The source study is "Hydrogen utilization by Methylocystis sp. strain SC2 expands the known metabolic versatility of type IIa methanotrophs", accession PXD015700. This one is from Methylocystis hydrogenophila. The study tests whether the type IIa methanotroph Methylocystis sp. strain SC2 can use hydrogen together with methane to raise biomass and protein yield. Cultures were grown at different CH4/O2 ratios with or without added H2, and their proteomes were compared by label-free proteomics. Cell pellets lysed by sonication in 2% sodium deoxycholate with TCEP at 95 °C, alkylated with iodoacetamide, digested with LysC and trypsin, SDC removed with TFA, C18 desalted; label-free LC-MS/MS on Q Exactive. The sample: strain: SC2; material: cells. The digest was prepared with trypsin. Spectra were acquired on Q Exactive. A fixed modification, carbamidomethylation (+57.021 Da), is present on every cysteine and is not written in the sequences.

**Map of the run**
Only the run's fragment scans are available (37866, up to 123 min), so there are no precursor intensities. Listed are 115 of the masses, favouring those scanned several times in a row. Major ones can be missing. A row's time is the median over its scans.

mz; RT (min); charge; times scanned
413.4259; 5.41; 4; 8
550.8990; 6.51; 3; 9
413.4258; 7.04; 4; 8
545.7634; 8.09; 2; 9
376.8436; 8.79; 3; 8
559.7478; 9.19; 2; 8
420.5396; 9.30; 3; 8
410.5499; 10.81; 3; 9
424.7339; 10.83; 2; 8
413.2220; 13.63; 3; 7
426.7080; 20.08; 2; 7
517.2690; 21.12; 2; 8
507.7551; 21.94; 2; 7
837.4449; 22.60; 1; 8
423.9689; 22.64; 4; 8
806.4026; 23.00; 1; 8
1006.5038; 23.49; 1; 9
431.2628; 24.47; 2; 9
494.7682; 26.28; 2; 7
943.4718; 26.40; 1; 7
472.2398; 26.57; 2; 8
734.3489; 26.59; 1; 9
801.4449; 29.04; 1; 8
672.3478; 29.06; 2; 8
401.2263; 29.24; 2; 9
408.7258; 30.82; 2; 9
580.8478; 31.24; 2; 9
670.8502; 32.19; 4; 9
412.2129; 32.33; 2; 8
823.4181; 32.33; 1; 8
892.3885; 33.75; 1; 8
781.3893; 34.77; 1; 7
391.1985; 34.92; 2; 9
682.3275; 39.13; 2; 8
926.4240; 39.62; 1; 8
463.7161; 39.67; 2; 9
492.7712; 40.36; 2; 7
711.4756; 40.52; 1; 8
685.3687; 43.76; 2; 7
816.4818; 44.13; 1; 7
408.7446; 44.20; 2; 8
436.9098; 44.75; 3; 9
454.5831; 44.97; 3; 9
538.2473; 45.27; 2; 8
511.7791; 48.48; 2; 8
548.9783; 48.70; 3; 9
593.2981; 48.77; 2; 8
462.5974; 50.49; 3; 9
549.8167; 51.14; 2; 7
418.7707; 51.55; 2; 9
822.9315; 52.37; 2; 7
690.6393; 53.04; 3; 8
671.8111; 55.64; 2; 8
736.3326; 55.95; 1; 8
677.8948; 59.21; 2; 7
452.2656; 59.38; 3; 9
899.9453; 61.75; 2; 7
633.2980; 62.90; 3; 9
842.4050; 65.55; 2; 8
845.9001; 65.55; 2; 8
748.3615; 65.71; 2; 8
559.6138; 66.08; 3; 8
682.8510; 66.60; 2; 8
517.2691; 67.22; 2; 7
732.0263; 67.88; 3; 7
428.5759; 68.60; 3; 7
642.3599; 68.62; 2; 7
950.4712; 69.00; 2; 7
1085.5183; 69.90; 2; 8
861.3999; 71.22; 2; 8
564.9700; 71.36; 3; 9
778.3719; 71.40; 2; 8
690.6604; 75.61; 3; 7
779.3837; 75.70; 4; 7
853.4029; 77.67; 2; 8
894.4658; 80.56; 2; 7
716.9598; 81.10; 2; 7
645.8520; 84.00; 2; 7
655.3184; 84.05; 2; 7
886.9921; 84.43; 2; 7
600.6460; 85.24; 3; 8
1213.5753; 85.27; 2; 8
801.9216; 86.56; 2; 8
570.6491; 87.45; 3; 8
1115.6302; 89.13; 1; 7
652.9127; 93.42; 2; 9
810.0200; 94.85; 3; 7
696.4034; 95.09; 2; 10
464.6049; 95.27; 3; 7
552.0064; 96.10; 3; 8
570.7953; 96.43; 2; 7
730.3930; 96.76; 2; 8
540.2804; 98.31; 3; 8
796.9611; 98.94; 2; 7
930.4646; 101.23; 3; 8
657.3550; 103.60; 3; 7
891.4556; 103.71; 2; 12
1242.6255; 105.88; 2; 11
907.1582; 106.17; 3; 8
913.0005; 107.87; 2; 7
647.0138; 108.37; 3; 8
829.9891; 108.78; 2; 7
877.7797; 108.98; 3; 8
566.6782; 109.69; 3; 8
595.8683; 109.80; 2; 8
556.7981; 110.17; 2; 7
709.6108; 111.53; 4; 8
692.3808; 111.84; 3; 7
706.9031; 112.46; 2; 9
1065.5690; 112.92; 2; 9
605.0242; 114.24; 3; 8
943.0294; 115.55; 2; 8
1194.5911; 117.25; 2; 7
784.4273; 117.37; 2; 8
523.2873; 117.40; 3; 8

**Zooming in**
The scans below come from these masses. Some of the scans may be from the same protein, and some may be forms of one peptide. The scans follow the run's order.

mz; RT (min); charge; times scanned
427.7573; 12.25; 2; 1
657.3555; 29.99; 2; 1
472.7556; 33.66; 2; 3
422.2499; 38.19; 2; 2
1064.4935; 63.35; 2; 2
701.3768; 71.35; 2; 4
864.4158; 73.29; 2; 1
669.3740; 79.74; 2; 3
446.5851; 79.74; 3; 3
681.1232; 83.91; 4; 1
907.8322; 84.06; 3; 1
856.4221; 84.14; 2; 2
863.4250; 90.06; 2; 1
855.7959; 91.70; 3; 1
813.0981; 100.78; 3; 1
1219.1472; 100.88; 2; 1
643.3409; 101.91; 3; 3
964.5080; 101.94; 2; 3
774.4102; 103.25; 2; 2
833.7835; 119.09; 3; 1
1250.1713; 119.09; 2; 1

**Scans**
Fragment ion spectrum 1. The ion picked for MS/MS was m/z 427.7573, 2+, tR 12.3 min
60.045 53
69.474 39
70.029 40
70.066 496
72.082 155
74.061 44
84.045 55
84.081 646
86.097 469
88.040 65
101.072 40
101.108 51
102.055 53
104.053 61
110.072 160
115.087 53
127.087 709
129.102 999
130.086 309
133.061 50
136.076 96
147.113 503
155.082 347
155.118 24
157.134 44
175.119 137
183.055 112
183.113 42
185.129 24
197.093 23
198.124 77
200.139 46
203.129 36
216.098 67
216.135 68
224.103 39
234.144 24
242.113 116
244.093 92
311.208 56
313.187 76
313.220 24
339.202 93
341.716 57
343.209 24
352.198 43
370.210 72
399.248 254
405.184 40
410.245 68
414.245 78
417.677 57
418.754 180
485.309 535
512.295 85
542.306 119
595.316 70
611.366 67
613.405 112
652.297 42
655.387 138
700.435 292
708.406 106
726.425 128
Fragment assignments: 147.11: y1, 485.31: y5, 613.41: y6, 700.44: y7, 399.25: y8++, 155.08: b2, 242.11: b3, 370.21: b4, 595.32: b7, 708.41: b8, 129.10: y1-H2O, 130.09: y1-NH3, 341.72: y7-H2O++, 224.10: b3-H2O, 352.20: b4-H2O, 127.09: a2, 418.75: prec-H2O++, 198.12: SK-H2O internal, 216.14: SK internal, 313.19: PSK internal, 339.20: PAGL internal, 60.05: immonium S, 70.07: immonium P, 84.08: immonium K-NH3, 86.10: immonium L/I, 101.11: immonium K
Suggested sequence: GPSKPAGLK, tentative / GPSKPAGIK, speculative
These differ only by I and L, which have the same mass.
Source protein: Probable periplasmic serine endoprotease DegP-like (F7D13_16160, A0ABX6EM27, Methylocystis rosea)

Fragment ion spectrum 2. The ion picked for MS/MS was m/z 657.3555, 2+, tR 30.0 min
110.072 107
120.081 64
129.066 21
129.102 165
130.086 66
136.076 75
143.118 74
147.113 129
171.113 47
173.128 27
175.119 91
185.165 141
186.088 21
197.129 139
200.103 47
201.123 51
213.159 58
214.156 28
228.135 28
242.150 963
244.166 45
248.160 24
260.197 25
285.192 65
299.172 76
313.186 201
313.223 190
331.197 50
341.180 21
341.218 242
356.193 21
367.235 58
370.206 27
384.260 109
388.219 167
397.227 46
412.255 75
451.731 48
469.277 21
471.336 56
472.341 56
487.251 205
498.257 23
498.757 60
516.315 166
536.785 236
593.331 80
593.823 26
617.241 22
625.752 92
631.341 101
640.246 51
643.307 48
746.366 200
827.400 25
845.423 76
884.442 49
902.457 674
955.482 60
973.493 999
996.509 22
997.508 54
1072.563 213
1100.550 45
Fragment assignments: 147.11: y1, 331.20: y3, 388.22: y4, 516.32: y5, 631.34: y6, 746.37: y7, 902.46: y9, 451.73: y9++, 973.49: y10, 487.25: y10++, 1072.56: y11, 536.79: y11++, 593.33: y12++, 129.07: b2, 242.15: b3, 341.22: b4, 412.26: b5, 469.28: b6, 129.10: y1-H2O, 130.09: y1-NH3, 313.19: y3-H2O, 370.21: y4-H2O, 884.44: y9-H2O, 955.48: y10-H2O, 214.16: a3, 313.22: a4, 384.26: a5, 143.12: VA-CO internal, 171.11: VA internal, 185.17: LV-CO internal, 213.16: LV internal, 228.14: VAG internal
Suggested sequence: GALVAGVDDKGPSK, firm
Source protein: Probable periplasmic serine endoprotease DegP-like (F7D13_16160, A0ABX6EM27, Methylocystis rosea)

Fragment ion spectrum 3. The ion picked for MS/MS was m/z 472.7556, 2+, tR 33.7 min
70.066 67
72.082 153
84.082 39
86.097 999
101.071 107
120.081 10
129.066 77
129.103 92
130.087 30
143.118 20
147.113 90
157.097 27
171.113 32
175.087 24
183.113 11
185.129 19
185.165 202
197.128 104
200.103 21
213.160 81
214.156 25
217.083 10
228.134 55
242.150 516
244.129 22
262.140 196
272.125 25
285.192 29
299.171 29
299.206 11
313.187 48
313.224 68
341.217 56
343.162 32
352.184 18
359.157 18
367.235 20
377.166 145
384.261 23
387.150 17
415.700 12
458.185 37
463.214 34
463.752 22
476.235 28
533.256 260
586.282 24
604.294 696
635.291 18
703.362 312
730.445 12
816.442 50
Relative to scan 2, this peptide measures about 369.20 Da lighter. Recurring here: scan 2's b2, b3, b4 and y1. Moved by the same mass: that scan's y6 to 262.14 (y2 here), y7 to 377.17 (y3 here), y9 to 533.26 (y5 here), y10 to 604.29 (y6 here), y11 to 703.36 (y7 here).
Fragment assignments: 147.11: y1, 262.14: y2, 377.17: y3, 476.24: y4, 533.26: y5, 604.29: y6, 703.36: y7, 352.18: y7++, 816.44: y8, 129.07: b2, 242.15: b3, 341.22: b4, 129.10: y1-H2O, 130.09: y1-NH3, 244.13: y2-H2O, 359.16: y3-H2O, 586.28: y6-H2O, 101.07: a2, 214.16: a3, 313.22: a4, 463.75: prec-H2O++, 143.12: VA-CO internal, 157.10: GV internal, 171.11: VA internal, 185.13: AL internal, 185.17: LV-CO internal, 213.16: LV internal, 228.13: VAG internal, 272.13: GVD internal, 343.16: AGVD internal, 387.15: GVDD internal, 72.08: immonium V, 84.08: immonium K-NH3, 86.10: immonium L/I
Suggested sequence: GALVAGVDDK, firm
Source protein: Probable periplasmic serine endoprotease DegP-like (F7D13_16160, A0ABX6EM27, Methylocystis rosea)

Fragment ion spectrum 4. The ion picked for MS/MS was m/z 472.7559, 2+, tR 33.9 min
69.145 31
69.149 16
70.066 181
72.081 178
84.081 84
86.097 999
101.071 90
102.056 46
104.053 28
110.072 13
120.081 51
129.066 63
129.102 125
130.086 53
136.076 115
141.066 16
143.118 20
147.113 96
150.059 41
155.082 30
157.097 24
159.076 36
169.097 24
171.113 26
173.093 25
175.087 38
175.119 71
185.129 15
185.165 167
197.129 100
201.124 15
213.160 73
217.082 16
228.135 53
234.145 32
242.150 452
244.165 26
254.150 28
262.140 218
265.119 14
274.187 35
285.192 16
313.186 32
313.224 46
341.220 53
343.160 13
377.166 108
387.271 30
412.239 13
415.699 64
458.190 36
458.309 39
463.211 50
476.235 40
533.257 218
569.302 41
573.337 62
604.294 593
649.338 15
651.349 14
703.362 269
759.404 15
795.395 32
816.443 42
Same precursor as scan 3 and at about the same time. Recurring here: that scan's y1, y2, y3, y4, y5, y6, y7 and y8.
Fragment assignments: 147.11: y1, 262.14: y2, 377.17: y3, 476.24: y4, 533.26: y5, 604.29: y6, 703.36: y7, 816.44: y8, 129.07: b2, 242.15: b3, 341.22: b4, 129.10: y1-H2O, 130.09: y1-NH3, 101.07: a2, 313.22: a4, 143.12: VA-CO internal, 157.10: GV internal, 171.11: VA internal, 185.13: AL internal, 185.17: LV-CO internal, 213.16: LV internal, 228.14: VAG internal, 343.16: AGVD internal, 72.08: immonium V, 84.08: immonium K-NH3, 86.10: immonium L/I
Suggested sequence: GALVAGVDDK, firm
Source protein: Probable periplasmic serine endoprotease DegP-like (F7D13_16160, A0ABX6EM27, Methylocystis rosea)

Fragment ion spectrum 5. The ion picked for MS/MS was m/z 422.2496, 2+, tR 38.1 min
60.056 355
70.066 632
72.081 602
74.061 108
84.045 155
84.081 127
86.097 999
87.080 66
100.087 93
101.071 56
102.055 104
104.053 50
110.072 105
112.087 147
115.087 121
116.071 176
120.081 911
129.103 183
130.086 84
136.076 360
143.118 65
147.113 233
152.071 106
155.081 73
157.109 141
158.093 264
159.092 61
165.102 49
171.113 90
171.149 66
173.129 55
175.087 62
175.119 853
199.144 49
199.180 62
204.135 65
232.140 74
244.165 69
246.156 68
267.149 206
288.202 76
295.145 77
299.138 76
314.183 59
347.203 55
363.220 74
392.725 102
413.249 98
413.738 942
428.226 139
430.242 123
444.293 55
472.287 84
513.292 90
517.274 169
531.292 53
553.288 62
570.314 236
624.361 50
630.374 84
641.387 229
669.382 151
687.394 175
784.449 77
Fragment assignments: 175.12: y1, 444.29: y4, 630.37: y5, 687.39: y6, 513.29: b4, 570.31: b5, 669.38: b6, 157.11: y1-H2O, 158.09: y1-NH3, 314.18: y3-NH3, 553.29: b5-NH3, 641.39: a6, 413.25: prec-H2O++, 413.74: prec-NH3++, 143.12: LG-CO internal, 171.11: LG internal, 72.08: immonium V, 86.10: immonium L/I, 112.09: immonium R-NH3, 159.09: immonium W
Suggested sequence: RGWLGVR, firm
Source protein: Probable periplasmic serine endoprotease DegP-like (F7D13_16160, A0ABX6EM27, Methylocystis rosea)

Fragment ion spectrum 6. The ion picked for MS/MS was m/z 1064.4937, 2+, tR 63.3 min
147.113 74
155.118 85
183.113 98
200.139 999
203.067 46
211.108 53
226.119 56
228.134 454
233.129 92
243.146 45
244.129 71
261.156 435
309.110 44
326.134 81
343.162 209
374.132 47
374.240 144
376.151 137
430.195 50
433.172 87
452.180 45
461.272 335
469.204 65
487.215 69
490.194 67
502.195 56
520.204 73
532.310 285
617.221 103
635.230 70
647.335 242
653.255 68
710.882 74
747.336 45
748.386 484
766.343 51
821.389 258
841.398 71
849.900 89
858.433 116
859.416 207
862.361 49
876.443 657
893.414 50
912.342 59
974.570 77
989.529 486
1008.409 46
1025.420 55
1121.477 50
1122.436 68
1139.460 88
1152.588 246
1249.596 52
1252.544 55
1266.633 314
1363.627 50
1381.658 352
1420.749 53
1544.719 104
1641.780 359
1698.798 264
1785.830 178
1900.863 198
Fragment assignments: 147.11: y1, 261.16: y2, 374.24: y3, 461.27: y4, 532.31: y5, 647.34: y6, 748.39: y7, 876.44: y8, 989.53: y9, 1152.59: y10, 1266.63: y11, 1381.66: y12, 1544.72: y13, 1641.78: y14, 821.39: y14++, 1698.80: y15, 849.90: y15++, 1785.83: y16, 893.41: y16++, 1900.86: y17, 228.13: b2, 343.16: b3, 430.20: b4, 487.22: b5, 747.34: b7, 862.36: b8, 1139.46: b10, 1252.54: b11, 243.15: y2-H2O, 244.13: y2-NH3, 858.43: y8-H2O, 859.42: y8-NH3, 1249.60: y11-NH3, 841.40: y15-NH3++, 211.11: b2-NH3, 326.13: b3-NH3, 469.20: b5-H2O, 1122.44: b10-NH3, 200.14: a2, 203.07: DS internal, 376.15: PYD internal, 433.17: GPYD internal, 490.19: PYDN internal, 653.26: PYDNY internal, 766.34: PYDNYI internal
Suggested sequence: NIDSGPYDNYIQTDASINK, firm
Source protein: Probable periplasmic serine endoprotease DegP-like (F7D13_16160, A0ABX6EM27, Methylocystis rosea)

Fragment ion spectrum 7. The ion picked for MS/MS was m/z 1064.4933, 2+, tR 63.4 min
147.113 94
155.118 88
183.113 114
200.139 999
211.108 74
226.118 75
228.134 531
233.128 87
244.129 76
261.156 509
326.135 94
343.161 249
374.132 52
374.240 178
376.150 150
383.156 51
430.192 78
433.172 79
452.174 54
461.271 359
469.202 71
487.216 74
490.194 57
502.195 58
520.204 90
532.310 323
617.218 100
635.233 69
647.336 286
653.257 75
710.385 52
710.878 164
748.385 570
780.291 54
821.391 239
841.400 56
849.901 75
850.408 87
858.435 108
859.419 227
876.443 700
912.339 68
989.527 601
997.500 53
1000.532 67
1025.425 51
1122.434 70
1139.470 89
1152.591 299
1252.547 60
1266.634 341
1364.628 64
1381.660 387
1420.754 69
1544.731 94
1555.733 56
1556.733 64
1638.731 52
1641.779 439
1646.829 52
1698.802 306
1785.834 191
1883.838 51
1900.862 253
The same precursor as scan 6 and at about the same time. Recurring here: scan 6's y12, y13, y14, y14++, y15, y15++, y16 and y17.
Fragment assignments: 147.11: y1, 261.16: y2, 374.24: y3, 461.27: y4, 532.31: y5, 647.34: y6, 748.39: y7, 876.44: y8, 989.53: y9, 1152.59: y10, 1266.63: y11, 1381.66: y12, 1544.73: y13, 1641.78: y14, 821.39: y14++, 1698.80: y15, 849.90: y15++, 1785.83: y16, 1900.86: y17, 228.13: b2, 343.16: b3, 430.19: b4, 487.22: b5, 1139.47: b10, 1252.55: b11, 244.13: y2-NH3, 858.44: y8-H2O, 859.42: y8-NH3, 1364.63: y12-NH3, 1883.84: y17-NH3, 211.11: b2-NH3, 326.14: b3-NH3, 469.20: b5-H2O, 1122.43: b10-NH3, 200.14: a2, 376.15: PYD internal, 433.17: GPYD internal, 490.19: PYDN internal, 653.26: PYDNY internal, 850.41: y15++ M+1
Suggested sequence: NIDSGPYDNYIQTDASINK, firm
Source protein: Probable periplasmic serine endoprotease DegP-like (F7D13_16160, A0ABX6EM27, Methylocystis rosea)

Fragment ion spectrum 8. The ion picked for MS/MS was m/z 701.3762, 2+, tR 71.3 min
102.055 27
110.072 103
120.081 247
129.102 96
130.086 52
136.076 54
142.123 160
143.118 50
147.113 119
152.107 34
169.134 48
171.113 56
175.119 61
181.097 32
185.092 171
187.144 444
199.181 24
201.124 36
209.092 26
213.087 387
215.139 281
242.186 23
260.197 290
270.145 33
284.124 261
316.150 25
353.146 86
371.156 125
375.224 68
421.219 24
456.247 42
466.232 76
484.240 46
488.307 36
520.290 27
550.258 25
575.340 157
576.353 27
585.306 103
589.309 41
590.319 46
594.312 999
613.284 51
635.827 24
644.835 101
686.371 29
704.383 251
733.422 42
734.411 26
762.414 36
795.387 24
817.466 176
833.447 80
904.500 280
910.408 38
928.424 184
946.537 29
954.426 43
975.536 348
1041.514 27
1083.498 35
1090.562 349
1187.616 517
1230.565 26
Fragment assignments: 147.11: y1, 260.20: y2, 375.22: y3, 488.31: y4, 575.34: y5, 704.38: y6, 817.47: y7, 904.50: y8, 975.54: y9, 1090.56: y10, 1187.62: y11, 594.31: y11++, 644.84: y12++, 215.14: b2, 129.10: y1-H2O, 130.09: y1-NH3, 242.19: y2-H2O, 686.37: y6-H2O, 585.31: y11-H2O++, 635.83: y12-H2O++, 187.14: a2, 185.09: PD-CO internal, 201.12: SI internal, 213.09: PD internal, 284.12: PDA internal, 316.15: SLD internal, 371.16: PDAS internal, 484.24: PDASI internal, 613.28: PDASIE internal, 102.06: immonium E
Suggested sequence: ITPDASIESLDLK, firm
Source protein: Phosphopantetheine-binding protein (EHO51_09775, A0A3G8M503, Methylocystis rosea)

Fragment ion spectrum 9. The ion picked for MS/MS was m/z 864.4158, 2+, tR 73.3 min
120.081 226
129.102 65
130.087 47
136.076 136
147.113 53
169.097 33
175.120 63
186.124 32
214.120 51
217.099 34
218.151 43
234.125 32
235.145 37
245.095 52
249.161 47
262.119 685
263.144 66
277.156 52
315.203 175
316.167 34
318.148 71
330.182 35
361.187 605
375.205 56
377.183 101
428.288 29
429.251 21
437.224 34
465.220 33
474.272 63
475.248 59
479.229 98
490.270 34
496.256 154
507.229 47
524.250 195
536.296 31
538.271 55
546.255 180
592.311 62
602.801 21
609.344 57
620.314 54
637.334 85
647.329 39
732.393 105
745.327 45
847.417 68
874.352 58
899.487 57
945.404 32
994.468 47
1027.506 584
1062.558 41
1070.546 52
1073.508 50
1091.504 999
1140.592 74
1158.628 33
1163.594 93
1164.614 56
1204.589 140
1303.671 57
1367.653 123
Fragment assignments: 147.11: y1, 218.15: y2, 475.25: y4, 732.39: y7, 847.42: y8, 1091.50: y10, 546.26: y10++, 1204.59: y11, 602.80: y11++, 1367.65: y12, 262.12: b2, 361.19: b3, 524.25: b4, 637.33: b5, 129.10: y1-H2O, 130.09: y1-NH3, 1027.51: y10-CH4SO, 1140.59: y11-CH4SO, 245.10: b2-NH3, 507.23: b4-NH3, 620.31: b5-NH3, 234.13: a2, 496.26: a4, 609.34: a5, 186.12: NV-CO internal, 214.12: NV internal, 249.16: YI-CO internal, 277.16: YI internal, 377.18: NVY internal, 490.27: NVYI internal, 120.08: immonium F, 136.08: immonium Y
Suggested sequence: FNVYIPM(ox)DGSLQEAK, firm
Source protein: Phosphopantetheine-binding protein (EHO51_09775, A0A3G8M503, Methylocystis rosea)

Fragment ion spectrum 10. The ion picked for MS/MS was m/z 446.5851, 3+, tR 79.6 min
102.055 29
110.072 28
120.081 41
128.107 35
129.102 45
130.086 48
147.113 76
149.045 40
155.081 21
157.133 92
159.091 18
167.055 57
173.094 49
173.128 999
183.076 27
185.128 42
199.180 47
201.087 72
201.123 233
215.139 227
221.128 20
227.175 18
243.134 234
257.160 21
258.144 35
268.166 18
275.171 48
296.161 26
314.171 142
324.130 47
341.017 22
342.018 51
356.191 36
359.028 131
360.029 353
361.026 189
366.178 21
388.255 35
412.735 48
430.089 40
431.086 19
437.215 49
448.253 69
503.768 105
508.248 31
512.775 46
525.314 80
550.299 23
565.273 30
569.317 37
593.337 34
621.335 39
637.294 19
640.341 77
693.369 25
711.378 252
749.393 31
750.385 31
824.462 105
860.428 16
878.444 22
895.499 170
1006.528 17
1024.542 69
Fragment assignments: 147.11: y1, 275.17: y2, 388.26: y3, 525.31: y4, 640.34: y5, 711.38: y6, 356.19: y6++, 824.46: y7, 412.74: y7++, 895.50: y8, 448.25: y8++, 1024.54: y9, 512.78: y9++, 569.32: y10++, 201.12: b2, 129.10: y1-H2O, 130.09: y1-NH3, 257.16: y2-H2O, 258.14: y2-NH3, 693.37: y6-H2O, 1006.53: y9-H2O, 503.77: y9-H2O++, 173.13: a2, 157.13: AI-CO internal, 173.09: EA-CO internal, 183.08: EA-H2O internal, 185.13: AI internal, 199.18: LI-CO internal, 201.09: EA internal, 215.14: IE-CO internal, 227.18: LI internal, 243.13: IE internal, 296.16: IEA-H2O internal, 314.17: IEA internal, 324.13: ADH internal, 366.18: DHI internal, 437.22: IADH internal, 102.06: immonium E, 110.07: immonium H
Suggested sequence: SLIEAIADHIQK, firm
Source protein: Phosphopantetheine-binding protein (EHO51_09775, A0A3G8M503, Methylocystis rosea)

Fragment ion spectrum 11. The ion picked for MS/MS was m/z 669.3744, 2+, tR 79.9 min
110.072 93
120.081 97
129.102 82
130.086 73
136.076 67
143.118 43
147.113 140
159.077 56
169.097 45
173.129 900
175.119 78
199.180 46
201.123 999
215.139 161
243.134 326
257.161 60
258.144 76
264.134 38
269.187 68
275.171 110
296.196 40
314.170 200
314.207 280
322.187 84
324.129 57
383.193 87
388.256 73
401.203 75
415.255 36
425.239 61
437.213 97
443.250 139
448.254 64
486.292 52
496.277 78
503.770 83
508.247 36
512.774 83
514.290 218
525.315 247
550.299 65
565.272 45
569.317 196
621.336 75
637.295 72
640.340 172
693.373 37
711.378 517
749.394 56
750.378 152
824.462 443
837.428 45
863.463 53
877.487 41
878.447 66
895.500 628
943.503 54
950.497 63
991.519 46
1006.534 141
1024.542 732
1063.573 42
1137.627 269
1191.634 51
The same neutral mass as scan 10, in a different charge state and at about the same time. The peaks in common include that scan's y5, y6, y7, y8, y8++, y9, y9++ and y10++.
Fragment assignments: 147.11: y1, 275.17: y2, 388.26: y3, 525.32: y4, 640.34: y5, 711.38: y6, 824.46: y7, 895.50: y8, 448.25: y8++, 1024.54: y9, 512.77: y9++, 1137.63: y10, 569.32: y10++, 201.12: b2, 314.21: b3, 443.25: b4, 514.29: b5, 950.50: b9, 1063.57: b10, 1191.63: b11, 129.10: y1-H2O, 130.09: y1-NH3, 257.16: y2-H2O, 258.14: y2-NH3, 693.37: y6-H2O, 877.49: y8-H2O, 1006.53: y9-H2O, 503.77: y9-H2O++, 296.20: b3-H2O, 425.24: b4-H2O, 496.28: b5-H2O, 173.13: a2, 415.26: a4, 486.29: a5, 215.14: IE-CO internal, 243.13: IE internal, 314.17: IEA internal, 324.13: ADH internal, 437.21: IADH internal, 110.07: immonium H
Suggested sequence: SLIEAIADHIQK, firm
Source protein: Phosphopantetheine-binding protein (EHO51_09775, A0A3G8M503, Methylocystis rosea)

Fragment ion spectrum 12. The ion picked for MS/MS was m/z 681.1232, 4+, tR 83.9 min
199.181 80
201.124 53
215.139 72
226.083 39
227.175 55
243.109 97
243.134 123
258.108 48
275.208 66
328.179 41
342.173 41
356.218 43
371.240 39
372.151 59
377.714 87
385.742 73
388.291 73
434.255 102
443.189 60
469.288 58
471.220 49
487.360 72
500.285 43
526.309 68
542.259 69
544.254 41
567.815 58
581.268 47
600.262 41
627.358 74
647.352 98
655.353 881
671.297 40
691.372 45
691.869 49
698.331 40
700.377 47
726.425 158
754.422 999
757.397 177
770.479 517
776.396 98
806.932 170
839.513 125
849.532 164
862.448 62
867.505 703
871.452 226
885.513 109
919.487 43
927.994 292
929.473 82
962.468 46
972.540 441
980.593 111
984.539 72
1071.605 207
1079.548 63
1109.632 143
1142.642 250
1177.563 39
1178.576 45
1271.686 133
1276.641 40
Fragment assignments: 275.21: y2, 388.29: y3, 487.36: y4, 770.48: y7, 385.74: y7++, 885.51: y8, 972.54: y9, 1071.61: y10, 1142.64: y11, 1271.69: y12, 700.38: y13++, 757.40: y14++, 806.93: y15++, 871.45: y16++, 927.99: y17++, 984.54: y18++, 469.29: b4, 526.31: b5, 655.35: b6, 328.18: b6++, 754.42: b7, 377.71: b7++, 867.51: b8, 434.26: b8++, 980.59: b9, 1109.63: b10, 691.37: y13-H2O++, 691.87: y13-NH3++, 862.45: y16-H2O++, 919.49: y17-NH3++, 627.36: a6, 726.43: a7, 839.51: a8, 199.18: LL-CO internal, 215.14: LE-CO internal, 227.18: LL internal, 243.11: NQ internal, 243.13: LE internal, 258.11: QE internal, 356.22: LLE internal, 372.15: NQE internal, 443.19: NQEA internal, 471.22: EVNQ internal
Suggested sequence: RLQAGEVLLEVNQEAVSDPADVLKK, firm
Source protein: Probable periplasmic serine endoprotease DegP-like (F7D13_16160, A0ABX6EM27, Methylocystis rosea)

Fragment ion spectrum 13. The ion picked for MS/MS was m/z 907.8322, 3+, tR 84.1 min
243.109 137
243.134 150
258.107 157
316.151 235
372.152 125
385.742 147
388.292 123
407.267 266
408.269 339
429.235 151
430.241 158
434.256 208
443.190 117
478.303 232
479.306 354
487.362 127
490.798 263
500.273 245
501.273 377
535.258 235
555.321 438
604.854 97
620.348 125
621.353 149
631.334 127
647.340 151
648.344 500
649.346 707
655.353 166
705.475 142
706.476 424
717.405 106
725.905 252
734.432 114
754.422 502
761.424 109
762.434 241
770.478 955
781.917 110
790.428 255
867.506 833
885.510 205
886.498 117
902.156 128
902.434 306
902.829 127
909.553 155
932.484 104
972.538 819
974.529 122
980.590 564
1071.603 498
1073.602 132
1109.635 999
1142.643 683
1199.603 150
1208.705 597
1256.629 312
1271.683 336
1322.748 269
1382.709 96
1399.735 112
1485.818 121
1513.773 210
The same neutral mass as scan 12, at another charge and at about the same time. Recurring here: that scan's y4, y7, y7++, y8, y9, y10, y11 and y12.
Fragment assignments: 388.29: y3, 487.36: y4, 770.48: y7, 385.74: y7++, 885.51: y8, 972.54: y9, 1071.60: y10, 1142.64: y11, 1271.68: y12, 1399.74: y13, 1513.77: y14, 655.35: b6, 754.42: b7, 867.51: b8, 434.26: b8++, 980.59: b9, 490.80: b9++, 1109.64: b10, 555.32: b10++, 1208.71: b11, 604.85: b11++, 1322.75: b12, 725.91: b13++, 790.43: b14++, 1382.71: y13-NH3, 781.92: b14-NH3++, 902.16: prec-NH3+++, 243.11: NQ internal, 243.13: LE internal, 258.11: QE internal, 372.15: NQE internal, 443.19: NQEA internal
Suggested sequence: RLQAGEVLLEVNQEAVSDPADVLKK, firm
Source protein: Probable periplasmic serine endoprotease DegP-like (F7D13_16160, A0ABX6EM27, Methylocystis rosea)

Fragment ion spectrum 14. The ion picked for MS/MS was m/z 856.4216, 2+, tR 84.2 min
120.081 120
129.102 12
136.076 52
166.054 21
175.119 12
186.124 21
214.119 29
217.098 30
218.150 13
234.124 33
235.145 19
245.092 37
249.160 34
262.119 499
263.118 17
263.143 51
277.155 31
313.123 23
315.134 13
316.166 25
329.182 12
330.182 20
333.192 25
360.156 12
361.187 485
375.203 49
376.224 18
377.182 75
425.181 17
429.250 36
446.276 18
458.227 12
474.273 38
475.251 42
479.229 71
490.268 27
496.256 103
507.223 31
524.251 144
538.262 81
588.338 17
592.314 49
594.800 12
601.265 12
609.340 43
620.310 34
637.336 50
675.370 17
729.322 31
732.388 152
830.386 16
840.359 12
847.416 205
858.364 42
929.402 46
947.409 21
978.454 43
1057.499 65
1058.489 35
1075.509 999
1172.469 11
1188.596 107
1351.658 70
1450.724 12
Against scan 9, this peptide measures about 15.99 Da lighter. Recurring here: that scan's b2, b3, b4, b5, y2, y4, y7 and y8. Moved by the same mass, divided by the ion's charge: that scan's y10 to 1075.51, y10++ to 538.26, y11 to 1188.60, y11++ to 594.80, y12 to 1351.66.
Fragment assignments: 218.15: y2, 475.25: y4, 588.34: y5, 675.37: y6, 732.39: y7, 847.42: y8, 978.45: y9, 1075.51: y10, 538.26: y10++, 1188.60: y11, 594.80: y11++, 1351.66: y12, 1450.72: y13, 262.12: b2, 361.19: b3, 524.25: b4, 637.34: b5, 129.10: y1-H2O, 329.18: y3-H2O, 458.23: y4-NH3, 830.39: y8-NH3, 1057.50: y10-H2O, 1058.49: y10-NH3, 245.09: b2-NH3, 507.22: b4-NH3, 620.31: b5-NH3, 234.12: a2, 333.19: a3, 496.26: a4, 609.34: a5, 186.12: NV-CO internal, 214.12: NV internal, 249.16: YI-CO internal, 277.16: YI internal, 376.22: VYI internal, 377.18: NVY internal, 490.27: NVYI internal, 601.27: PMDGSL internal, 120.08: immonium F, 136.08: immonium Y
Suggested sequence: FNVYIPMDGSLQEAK, firm
Source protein: Phosphopantetheine-binding protein (EHO51_09775, A0A3G8M503, Methylocystis rosea)

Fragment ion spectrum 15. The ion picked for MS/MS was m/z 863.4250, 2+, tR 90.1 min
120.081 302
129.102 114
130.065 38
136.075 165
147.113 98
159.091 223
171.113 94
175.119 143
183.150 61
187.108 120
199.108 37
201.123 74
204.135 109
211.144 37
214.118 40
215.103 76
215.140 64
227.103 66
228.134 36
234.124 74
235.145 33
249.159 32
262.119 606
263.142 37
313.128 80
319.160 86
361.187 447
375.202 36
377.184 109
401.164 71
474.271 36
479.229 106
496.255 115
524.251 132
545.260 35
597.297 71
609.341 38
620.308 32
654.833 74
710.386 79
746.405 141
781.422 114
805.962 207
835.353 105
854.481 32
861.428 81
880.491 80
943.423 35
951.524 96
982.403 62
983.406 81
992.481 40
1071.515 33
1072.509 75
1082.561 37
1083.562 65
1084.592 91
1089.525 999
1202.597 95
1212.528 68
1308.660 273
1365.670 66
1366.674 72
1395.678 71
Against scan 14, the neutral mass is about 14.01 Da heavier. Shared peaks include scan 14's b2, b3 and b4. Shifted by that mass, divided by the ion's charge: that scan's y7 to 746.41, y8 to 861.43, y9 to 992.48, y10 to 1089.53, y10++ to 545.26.
Fragment assignments: 147.11: y1, 746.41: y7, 861.43: y8, 992.48: y9, 1089.53: y10, 545.26: y10++, 262.12: b2, 361.19: b3, 524.25: b4, 129.10: y1-H2O, 201.12: y2-NH3, 1071.52: y10-H2O, 620.31: b5-NH3, 234.12: a2, 496.26: a4, 183.15: IP-CO internal, 187.11: E(me)A-CO internal, 211.14: IP internal, 214.12: NV internal, 215.10: E(me)A internal, 377.18: NVY internal, 120.08: immonium F, 136.08: immonium Y
Suggested sequence: FNVYIPMDGSLQE(me)AK, fair
Source protein: Phosphopantetheine-binding protein (EHO51_09775, A0A3G8M503, Methylocystis rosea), if the peptide is right

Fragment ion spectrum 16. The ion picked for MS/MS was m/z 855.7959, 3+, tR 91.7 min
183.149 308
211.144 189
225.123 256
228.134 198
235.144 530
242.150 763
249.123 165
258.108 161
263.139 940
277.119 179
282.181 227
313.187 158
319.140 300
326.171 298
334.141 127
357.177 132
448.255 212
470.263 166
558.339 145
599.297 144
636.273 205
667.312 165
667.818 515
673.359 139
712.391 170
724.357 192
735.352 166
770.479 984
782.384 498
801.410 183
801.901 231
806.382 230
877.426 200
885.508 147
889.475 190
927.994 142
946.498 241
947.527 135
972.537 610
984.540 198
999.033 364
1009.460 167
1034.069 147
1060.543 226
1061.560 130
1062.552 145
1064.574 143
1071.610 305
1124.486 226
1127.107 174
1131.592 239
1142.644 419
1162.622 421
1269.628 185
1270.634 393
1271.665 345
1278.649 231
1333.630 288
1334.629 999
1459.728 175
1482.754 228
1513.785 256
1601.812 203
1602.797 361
Against scan 12, this peptide measures about 156.10 Da lighter. Shared peaks include scan 12's y7, y8, y9, y10, y11, y17++ and y18++. Shifted by that mass: that scan's b4 to 313.19 (b3 here).
Fragment assignments: 770.48: y7, 885.51: y8, 972.54: y9, 1071.61: y10, 1142.64: y11, 1513.79: y14, 927.99: y17++, 984.54: y18++, 1034.07: y19++, 1127.11: y21++, 1162.62: y22++, 242.15: b2, 313.19: b3, 225.12: b2-NH3, 258.11: AGE internal, 357.18: AGEV internal
Suggested sequence: LQAGEVLLEVNQEAVSDPADVLKK, firm
Source protein: Probable periplasmic serine endoprotease DegP-like (F7D13_16160, A0ABX6EM27, Methylocystis rosea)

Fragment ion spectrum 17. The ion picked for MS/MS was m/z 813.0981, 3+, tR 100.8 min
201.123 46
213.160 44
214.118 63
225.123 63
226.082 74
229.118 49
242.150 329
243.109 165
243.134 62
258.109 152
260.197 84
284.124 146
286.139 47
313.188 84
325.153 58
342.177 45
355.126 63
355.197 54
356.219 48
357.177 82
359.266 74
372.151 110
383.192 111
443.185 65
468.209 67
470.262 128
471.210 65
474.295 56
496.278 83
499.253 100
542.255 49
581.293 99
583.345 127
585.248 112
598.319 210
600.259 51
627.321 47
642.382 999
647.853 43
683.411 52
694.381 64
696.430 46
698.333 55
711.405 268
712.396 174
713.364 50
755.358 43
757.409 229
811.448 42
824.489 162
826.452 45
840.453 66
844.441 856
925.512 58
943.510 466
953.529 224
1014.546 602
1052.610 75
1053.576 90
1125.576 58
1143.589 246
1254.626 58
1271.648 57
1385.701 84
Compared with scan 16, the neutral mass is about 128.09 Da lighter. Shared peaks include scan 16's b2 and b3. Moved by the same mass: scan 16's y7 to 642.38 (y6 here), y8 to 757.41 (y7 here), y9 to 844.44 (y8 here), y10 to 943.51 (y9 here), y11 to 1014.55 (y10 here).
Fragment assignments: 260.20: y2, 359.27: y3, 474.30: y4, 642.38: y6, 757.41: y7, 844.44: y8, 943.51: y9, 1014.55: y10, 1143.59: y11, 1271.65: y12, 1385.70: y13, 242.15: b2, 313.19: b3, 499.25: b5, 598.32: b6, 711.41: b7, 824.49: b8, 953.53: b9, 1125.58: y11-H2O, 1254.63: y12-NH3, 627.32: y12-H2O++, 225.12: b2-NH3, 581.29: b6-NH3, 694.38: b7-NH3, 683.41: a7, 201.12: EV-CO internal, 213.16: VL internal, 214.12: VN internal, 229.12: EV internal, 243.11: NQ internal, 243.13: LE internal, 258.11: QE internal, 284.12: DPA internal, 286.14: GEV internal, 342.18: VNQ internal, 356.22: LLE internal, 357.18: AGEV internal, 372.15: NQE internal, 383.19: PADV internal, 496.28: PADVL internal
Suggested sequence: LQAGEVLLEVNQEAVSDPADVLK, firm
Source protein: Probable periplasmic serine endoprotease DegP-like (F7D13_16160, A0ABX6EM27, Methylocystis rosea)

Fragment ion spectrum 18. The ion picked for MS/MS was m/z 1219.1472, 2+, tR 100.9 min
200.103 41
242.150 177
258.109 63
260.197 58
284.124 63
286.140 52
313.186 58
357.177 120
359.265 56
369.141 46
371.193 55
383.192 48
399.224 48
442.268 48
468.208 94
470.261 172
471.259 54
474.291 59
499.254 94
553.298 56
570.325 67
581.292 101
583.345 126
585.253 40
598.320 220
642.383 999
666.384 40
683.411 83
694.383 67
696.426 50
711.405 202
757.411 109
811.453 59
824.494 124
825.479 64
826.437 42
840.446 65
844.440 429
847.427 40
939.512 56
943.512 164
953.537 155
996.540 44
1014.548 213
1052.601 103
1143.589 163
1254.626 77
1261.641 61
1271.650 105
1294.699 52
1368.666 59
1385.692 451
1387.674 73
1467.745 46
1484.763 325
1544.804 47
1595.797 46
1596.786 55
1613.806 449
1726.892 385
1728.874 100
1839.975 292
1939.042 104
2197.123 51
Same neutral mass as scan 17, in a different charge state and at about the same time. The peaks in common include that scan's y6, y7, y8, y9, y10, y11, y12 and y13.
Fragment assignments: 260.20: y2, 359.27: y3, 474.29: y4, 642.38: y6, 757.41: y7, 844.44: y8, 943.51: y9, 1014.55: y10, 1143.59: y11, 1271.65: y12, 1385.69: y13, 1484.76: y14, 1613.81: y15, 1726.89: y16, 1839.98: y17, 1939.04: y18, 242.15: b2, 313.19: b3, 499.25: b5, 598.32: b6, 711.41: b7, 824.49: b8, 953.54: b9, 1052.60: b10, 1294.70: b12, 826.44: y8-H2O, 996.54: y10-H2O, 1254.63: y12-NH3, 1368.67: y13-NH3, 1467.75: y14-NH3, 1595.80: y15-H2O, 1596.79: y15-NH3, 581.29: b6-NH3, 694.38: b7-NH3, 471.26: a5, 570.33: a6, 683.41: a7, 200.10: QA internal, 258.11: QE internal, 284.12: DPA internal, 286.14: GEV internal, 357.18: AGEV internal, 383.19: PADV internal, 399.22: GEVL internal
Suggested sequence: LQAGEVLLEVNQEAVSDPADVLK, firm
Source protein: Probable periplasmic serine endoprotease DegP-like (F7D13_16160, A0ABX6EM27, Methylocystis rosea)

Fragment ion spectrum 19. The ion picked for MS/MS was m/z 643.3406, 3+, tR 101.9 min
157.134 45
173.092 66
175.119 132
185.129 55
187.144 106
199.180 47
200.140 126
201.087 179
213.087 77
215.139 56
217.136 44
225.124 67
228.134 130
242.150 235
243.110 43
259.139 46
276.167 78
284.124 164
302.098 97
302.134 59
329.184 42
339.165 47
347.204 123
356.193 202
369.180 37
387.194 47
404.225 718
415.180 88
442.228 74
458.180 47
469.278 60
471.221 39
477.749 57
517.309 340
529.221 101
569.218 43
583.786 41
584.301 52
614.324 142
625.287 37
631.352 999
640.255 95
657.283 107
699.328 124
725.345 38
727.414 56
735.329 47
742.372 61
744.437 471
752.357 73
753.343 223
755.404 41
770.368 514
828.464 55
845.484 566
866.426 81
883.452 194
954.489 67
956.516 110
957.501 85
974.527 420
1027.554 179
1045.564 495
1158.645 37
Fragment assignments: 175.12: y1, 276.17: y2, 347.20: y3, 404.23: y4, 517.31: y5, 631.35: y6, 744.44: y7, 845.48: y8, 974.53: y9, 1045.56: y10, 1158.65: y11, 242.15: b2, 356.19: b3, 469.28: b4, 584.30: b5, 699.33: b6, 770.37: b7, 883.45: b8, 954.49: b9, 259.14: y2-NH3, 614.32: y6-NH3, 727.41: y7-NH3, 828.46: y8-NH3, 956.52: y9-H2O, 957.50: y9-NH3, 1027.55: y10-H2O, 225.12: b2-NH3, 339.17: b3-NH3, 752.36: b7-H2O, 753.34: b7-NH3, 866.43: b8-NH3, 742.37: a7, 157.13: AI-CO internal, 173.09: AT internal, 185.13: AI internal, 187.14: TL-CO internal, 200.14: NI-CO internal, 201.09: AE internal, 215.14: TL internal, 228.13: NI internal, 243.11: QN internal, 284.12: AET-H2O internal, 302.10: DDA internal, 302.13: AET internal, 329.18: TLN internal, 415.18: IDDA internal, 471.22: QNID internal
Suggested sequence: IQNIDDAIAETLNLGATR, firm
Source protein: Probable periplasmic serine endoprotease DegP-like (F7D13_16160, A0ABX6EM27, Methylocystis rosea)

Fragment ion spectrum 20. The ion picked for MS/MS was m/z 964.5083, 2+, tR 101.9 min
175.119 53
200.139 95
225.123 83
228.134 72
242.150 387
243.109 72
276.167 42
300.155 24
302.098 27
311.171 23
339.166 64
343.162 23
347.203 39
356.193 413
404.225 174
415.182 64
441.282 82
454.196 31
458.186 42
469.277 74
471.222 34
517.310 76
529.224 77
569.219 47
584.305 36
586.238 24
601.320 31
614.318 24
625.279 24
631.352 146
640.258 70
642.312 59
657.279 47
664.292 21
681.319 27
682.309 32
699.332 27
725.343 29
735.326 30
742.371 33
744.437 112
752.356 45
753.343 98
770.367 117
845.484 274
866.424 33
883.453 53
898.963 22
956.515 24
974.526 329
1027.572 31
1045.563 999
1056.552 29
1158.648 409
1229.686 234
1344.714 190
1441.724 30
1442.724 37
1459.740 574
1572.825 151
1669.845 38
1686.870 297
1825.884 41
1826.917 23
Same neutral mass as scan 19, in a different charge state and at about the same time. Shared peaks include scan 19's y4, y5, y6, y7, y8, y9, y10 and y11.
Fragment assignments: 175.12: y1, 276.17: y2, 347.20: y3, 404.23: y4, 517.31: y5, 631.35: y6, 744.44: y7, 845.48: y8, 974.53: y9, 1045.56: y10, 1158.65: y11, 1229.69: y12, 1344.71: y13, 1459.74: y14, 1572.83: y15, 1686.87: y16, 242.15: b2, 356.19: b3, 469.28: b4, 584.31: b5, 699.33: b6, 770.37: b7, 883.45: b8, 956.52: y9-H2O, 1441.72: y14-H2O, 1442.72: y14-NH3, 1669.85: y16-NH3, 898.96: y17-H2O++, 225.12: b2-NH3, 339.17: b3-NH3, 681.32: b6-H2O, 682.31: b6-NH3, 752.36: b7-H2O, 753.34: b7-NH3, 866.42: b8-NH3, 441.28: a4, 742.37: a7, 200.14: NI-CO internal, 228.13: NI internal, 243.11: QN internal, 300.16: DAI internal, 302.10: DDA internal, 343.16: NID internal, 415.18: IDDA internal, 458.19: NIDD internal, 471.22: QNID internal
Suggested sequence: IQNIDDAIAETLNLGATR, firm
Source protein: Probable periplasmic serine endoprotease DegP-like (F7D13_16160, A0ABX6EM27, Methylocystis rosea)

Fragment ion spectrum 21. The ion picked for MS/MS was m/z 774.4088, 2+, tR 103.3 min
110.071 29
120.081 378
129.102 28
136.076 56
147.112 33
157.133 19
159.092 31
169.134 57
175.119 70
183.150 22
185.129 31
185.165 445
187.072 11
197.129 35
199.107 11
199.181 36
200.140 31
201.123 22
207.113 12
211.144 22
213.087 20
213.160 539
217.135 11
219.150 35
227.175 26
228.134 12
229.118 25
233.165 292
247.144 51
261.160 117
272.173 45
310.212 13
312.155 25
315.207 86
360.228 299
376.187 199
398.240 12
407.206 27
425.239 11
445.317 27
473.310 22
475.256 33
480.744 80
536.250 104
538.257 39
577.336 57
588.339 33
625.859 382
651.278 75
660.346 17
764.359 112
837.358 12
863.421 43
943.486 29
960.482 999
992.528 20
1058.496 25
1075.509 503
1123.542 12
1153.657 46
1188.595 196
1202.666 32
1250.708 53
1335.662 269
Fragment assignments: nothing assigned
Suggested sequence: unknown

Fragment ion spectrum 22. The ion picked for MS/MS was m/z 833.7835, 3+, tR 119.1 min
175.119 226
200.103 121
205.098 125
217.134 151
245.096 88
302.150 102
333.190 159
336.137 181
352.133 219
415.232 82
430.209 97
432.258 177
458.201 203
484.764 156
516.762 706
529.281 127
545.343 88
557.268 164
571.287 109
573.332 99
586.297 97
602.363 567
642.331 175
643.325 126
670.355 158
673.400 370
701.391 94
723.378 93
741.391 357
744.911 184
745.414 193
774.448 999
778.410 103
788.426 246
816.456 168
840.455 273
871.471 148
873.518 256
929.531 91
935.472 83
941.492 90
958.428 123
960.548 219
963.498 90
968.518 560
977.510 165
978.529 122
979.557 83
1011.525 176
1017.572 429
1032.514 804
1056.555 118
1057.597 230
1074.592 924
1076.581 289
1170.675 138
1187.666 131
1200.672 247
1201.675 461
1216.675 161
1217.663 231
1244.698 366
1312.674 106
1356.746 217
Fragment assignments: 175.12: y1, 333.19: y3, 432.26: y4, 545.34: y5, 602.36: y6, 673.40: y7, 774.45: y8, 873.52: y9, 960.55: y10, 1017.57: y11, 1074.59: y12, 1187.67: y13, 1244.70: y14, 744.91: y16++, 458.20: b4, 557.27: b5, 670.36: b6, 741.39: b7, 840.46: b8, 1011.53: b10, 1312.67: b13, 415.23: y4-NH3, 529.28: y12-NH3++, 871.47: y19-NH3++, 723.38: b7-H2O, 430.21: a4, 205.10: FG internal, 302.15: PFG internal, 745.41: y16++ M+1
Suggested sequence: VGDWVIAVGNPFGLGGSVTAGIVSAR, tentative / VGDWVLAVGNPFGLGGSVTAGIVSAR, tentative
These differ only by I and L, which have the same mass.
Source protein: Probable periplasmic serine endoprotease DegP-like (F7D13_16160, A0ABX6EM27, Methylocystis rosea)

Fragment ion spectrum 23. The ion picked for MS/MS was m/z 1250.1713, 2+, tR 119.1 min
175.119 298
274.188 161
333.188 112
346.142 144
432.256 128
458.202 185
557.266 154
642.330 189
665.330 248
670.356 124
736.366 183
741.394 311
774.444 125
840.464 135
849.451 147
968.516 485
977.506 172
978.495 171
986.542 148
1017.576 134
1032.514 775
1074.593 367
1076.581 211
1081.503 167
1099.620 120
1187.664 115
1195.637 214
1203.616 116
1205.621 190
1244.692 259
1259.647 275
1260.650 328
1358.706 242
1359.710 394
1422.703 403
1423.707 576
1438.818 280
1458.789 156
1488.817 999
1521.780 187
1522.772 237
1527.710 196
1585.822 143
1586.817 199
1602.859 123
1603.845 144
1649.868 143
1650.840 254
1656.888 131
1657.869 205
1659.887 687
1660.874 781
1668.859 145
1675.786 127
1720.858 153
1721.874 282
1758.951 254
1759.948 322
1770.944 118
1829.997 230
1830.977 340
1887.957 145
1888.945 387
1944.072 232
Fragment assignments: 175.12: y1, 333.19: y3, 432.26: y4, 774.44: y8, 1017.58: y11, 1074.59: y12, 1187.66: y13, 1244.69: y14, 1488.82: y16, 1602.86: y17, 1659.89: y18, 1758.95: y19, 1830.00: y20, 458.20: b4, 557.27: b5, 670.36: b6, 741.39: b7, 840.46: b8, 1585.82: y17-NH3, 1521.78: b16-H2O, 1522.77: b16-NH3, 1586.82: y17-NH3 M+1, 1759.95: y19 M+1
Suggested sequence: VGDWVIAVGNPFGLGGSVTAGIVSAR, tentative / VGDWVLAVGNPFGLGGSVTAGIVSAR, tentative
These differ only by I and L, which have the same mass.
Source protein: Probable periplasmic serine endoprotease DegP-like (F7D13_16160, A0ABX6EM27, Methylocystis rosea)

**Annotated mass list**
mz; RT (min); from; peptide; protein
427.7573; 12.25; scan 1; GPSKPAGLK (I or L uncertain); Probable periplasmic serine endoprotease DegP-like (A0ABX6EM27)
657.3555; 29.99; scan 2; GALVAGVDDKGPSK; Probable periplasmic serine endoprotease DegP-like (A0ABX6EM27)
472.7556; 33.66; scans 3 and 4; GALVAGVDDK; Probable periplasmic serine endoprotease DegP-like (A0ABX6EM27)
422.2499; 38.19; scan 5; RGWLGVR; Probable periplasmic serine endoprotease DegP-like (A0ABX6EM27)
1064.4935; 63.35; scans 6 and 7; NIDSGPYDNYIQTDASINK; Probable periplasmic serine endoprotease DegP-like (A0ABX6EM27)
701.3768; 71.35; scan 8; ITPDASIESLDLK; Phosphopantetheine-binding protein (A0A3G8M503)
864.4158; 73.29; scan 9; FNVYIPM(ox)DGSLQEAK; Phosphopantetheine-binding protein (A0A3G8M503)
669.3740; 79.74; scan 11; SLIEAIADHIQK; Phosphopantetheine-binding protein (A0A3G8M503)
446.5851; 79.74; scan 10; SLIEAIADHIQK; Phosphopantetheine-binding protein (A0A3G8M503)
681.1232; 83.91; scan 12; RLQAGEVLLEVNQEAVSDPADVLKK; Probable periplasmic serine endoprotease DegP-like (A0ABX6EM27)
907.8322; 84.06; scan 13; RLQAGEVLLEVNQEAVSDPADVLKK; Probable periplasmic serine endoprotease DegP-like (A0ABX6EM27)
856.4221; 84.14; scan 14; FNVYIPMDGSLQEAK; Phosphopantetheine-binding protein (A0A3G8M503)
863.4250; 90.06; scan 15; FNVYIPMDGSLQE(me)AK (uncertain); Phosphopantetheine-binding protein (A0A3G8M503), if the peptide is right
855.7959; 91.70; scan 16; LQAGEVLLEVNQEAVSDPADVLKK; Probable periplasmic serine endoprotease DegP-like (A0ABX6EM27)
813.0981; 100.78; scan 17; LQAGEVLLEVNQEAVSDPADVLK; Probable periplasmic serine endoprotease DegP-like (A0ABX6EM27)
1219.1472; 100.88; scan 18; LQAGEVLLEVNQEAVSDPADVLK; Probable periplasmic serine endoprotease DegP-like (A0ABX6EM27)
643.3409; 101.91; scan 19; IQNIDDAIAETLNLGATR; Probable periplasmic serine endoprotease DegP-like (A0ABX6EM27)
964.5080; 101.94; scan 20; IQNIDDAIAETLNLGATR; Probable periplasmic serine endoprotease DegP-like (A0ABX6EM27)
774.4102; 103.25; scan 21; unassigned; -
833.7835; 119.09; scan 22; VGDWVIAVGNPFGLGGSVTAGIVSAR (I or L uncertain); Probable periplasmic serine endoprotease DegP-like (A0ABX6EM27)
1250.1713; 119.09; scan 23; VGDWVIAVGNPFGLGGSVTAGIVSAR (I or L uncertain); Probable periplasmic serine endoprotease DegP-like (A0ABX6EM27)

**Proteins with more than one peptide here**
- Scans 1, 2, 3, 4, 5, 6, 7, 12, 13, 16, 17, 18, 19, 20, 22 and 23: 10 peptides of Probable periplasmic serine endoprotease DegP-like (F7D13_16160, A0ABX6EM27, Methylocystis rosea). These scans cover residues 176-201, 204-222, 277-320 and 441-465 of its 496 residues.
- Scans 8, 9, 10, 11 and 14: 3 peptides of Phosphopantetheine-binding protein (EHO51_09775, A0A3G8M503, Methylocystis rosea). These scans cover residues 47-59, 74-88 and 92-103 of its 108 residues. Scan 15 may belong here too.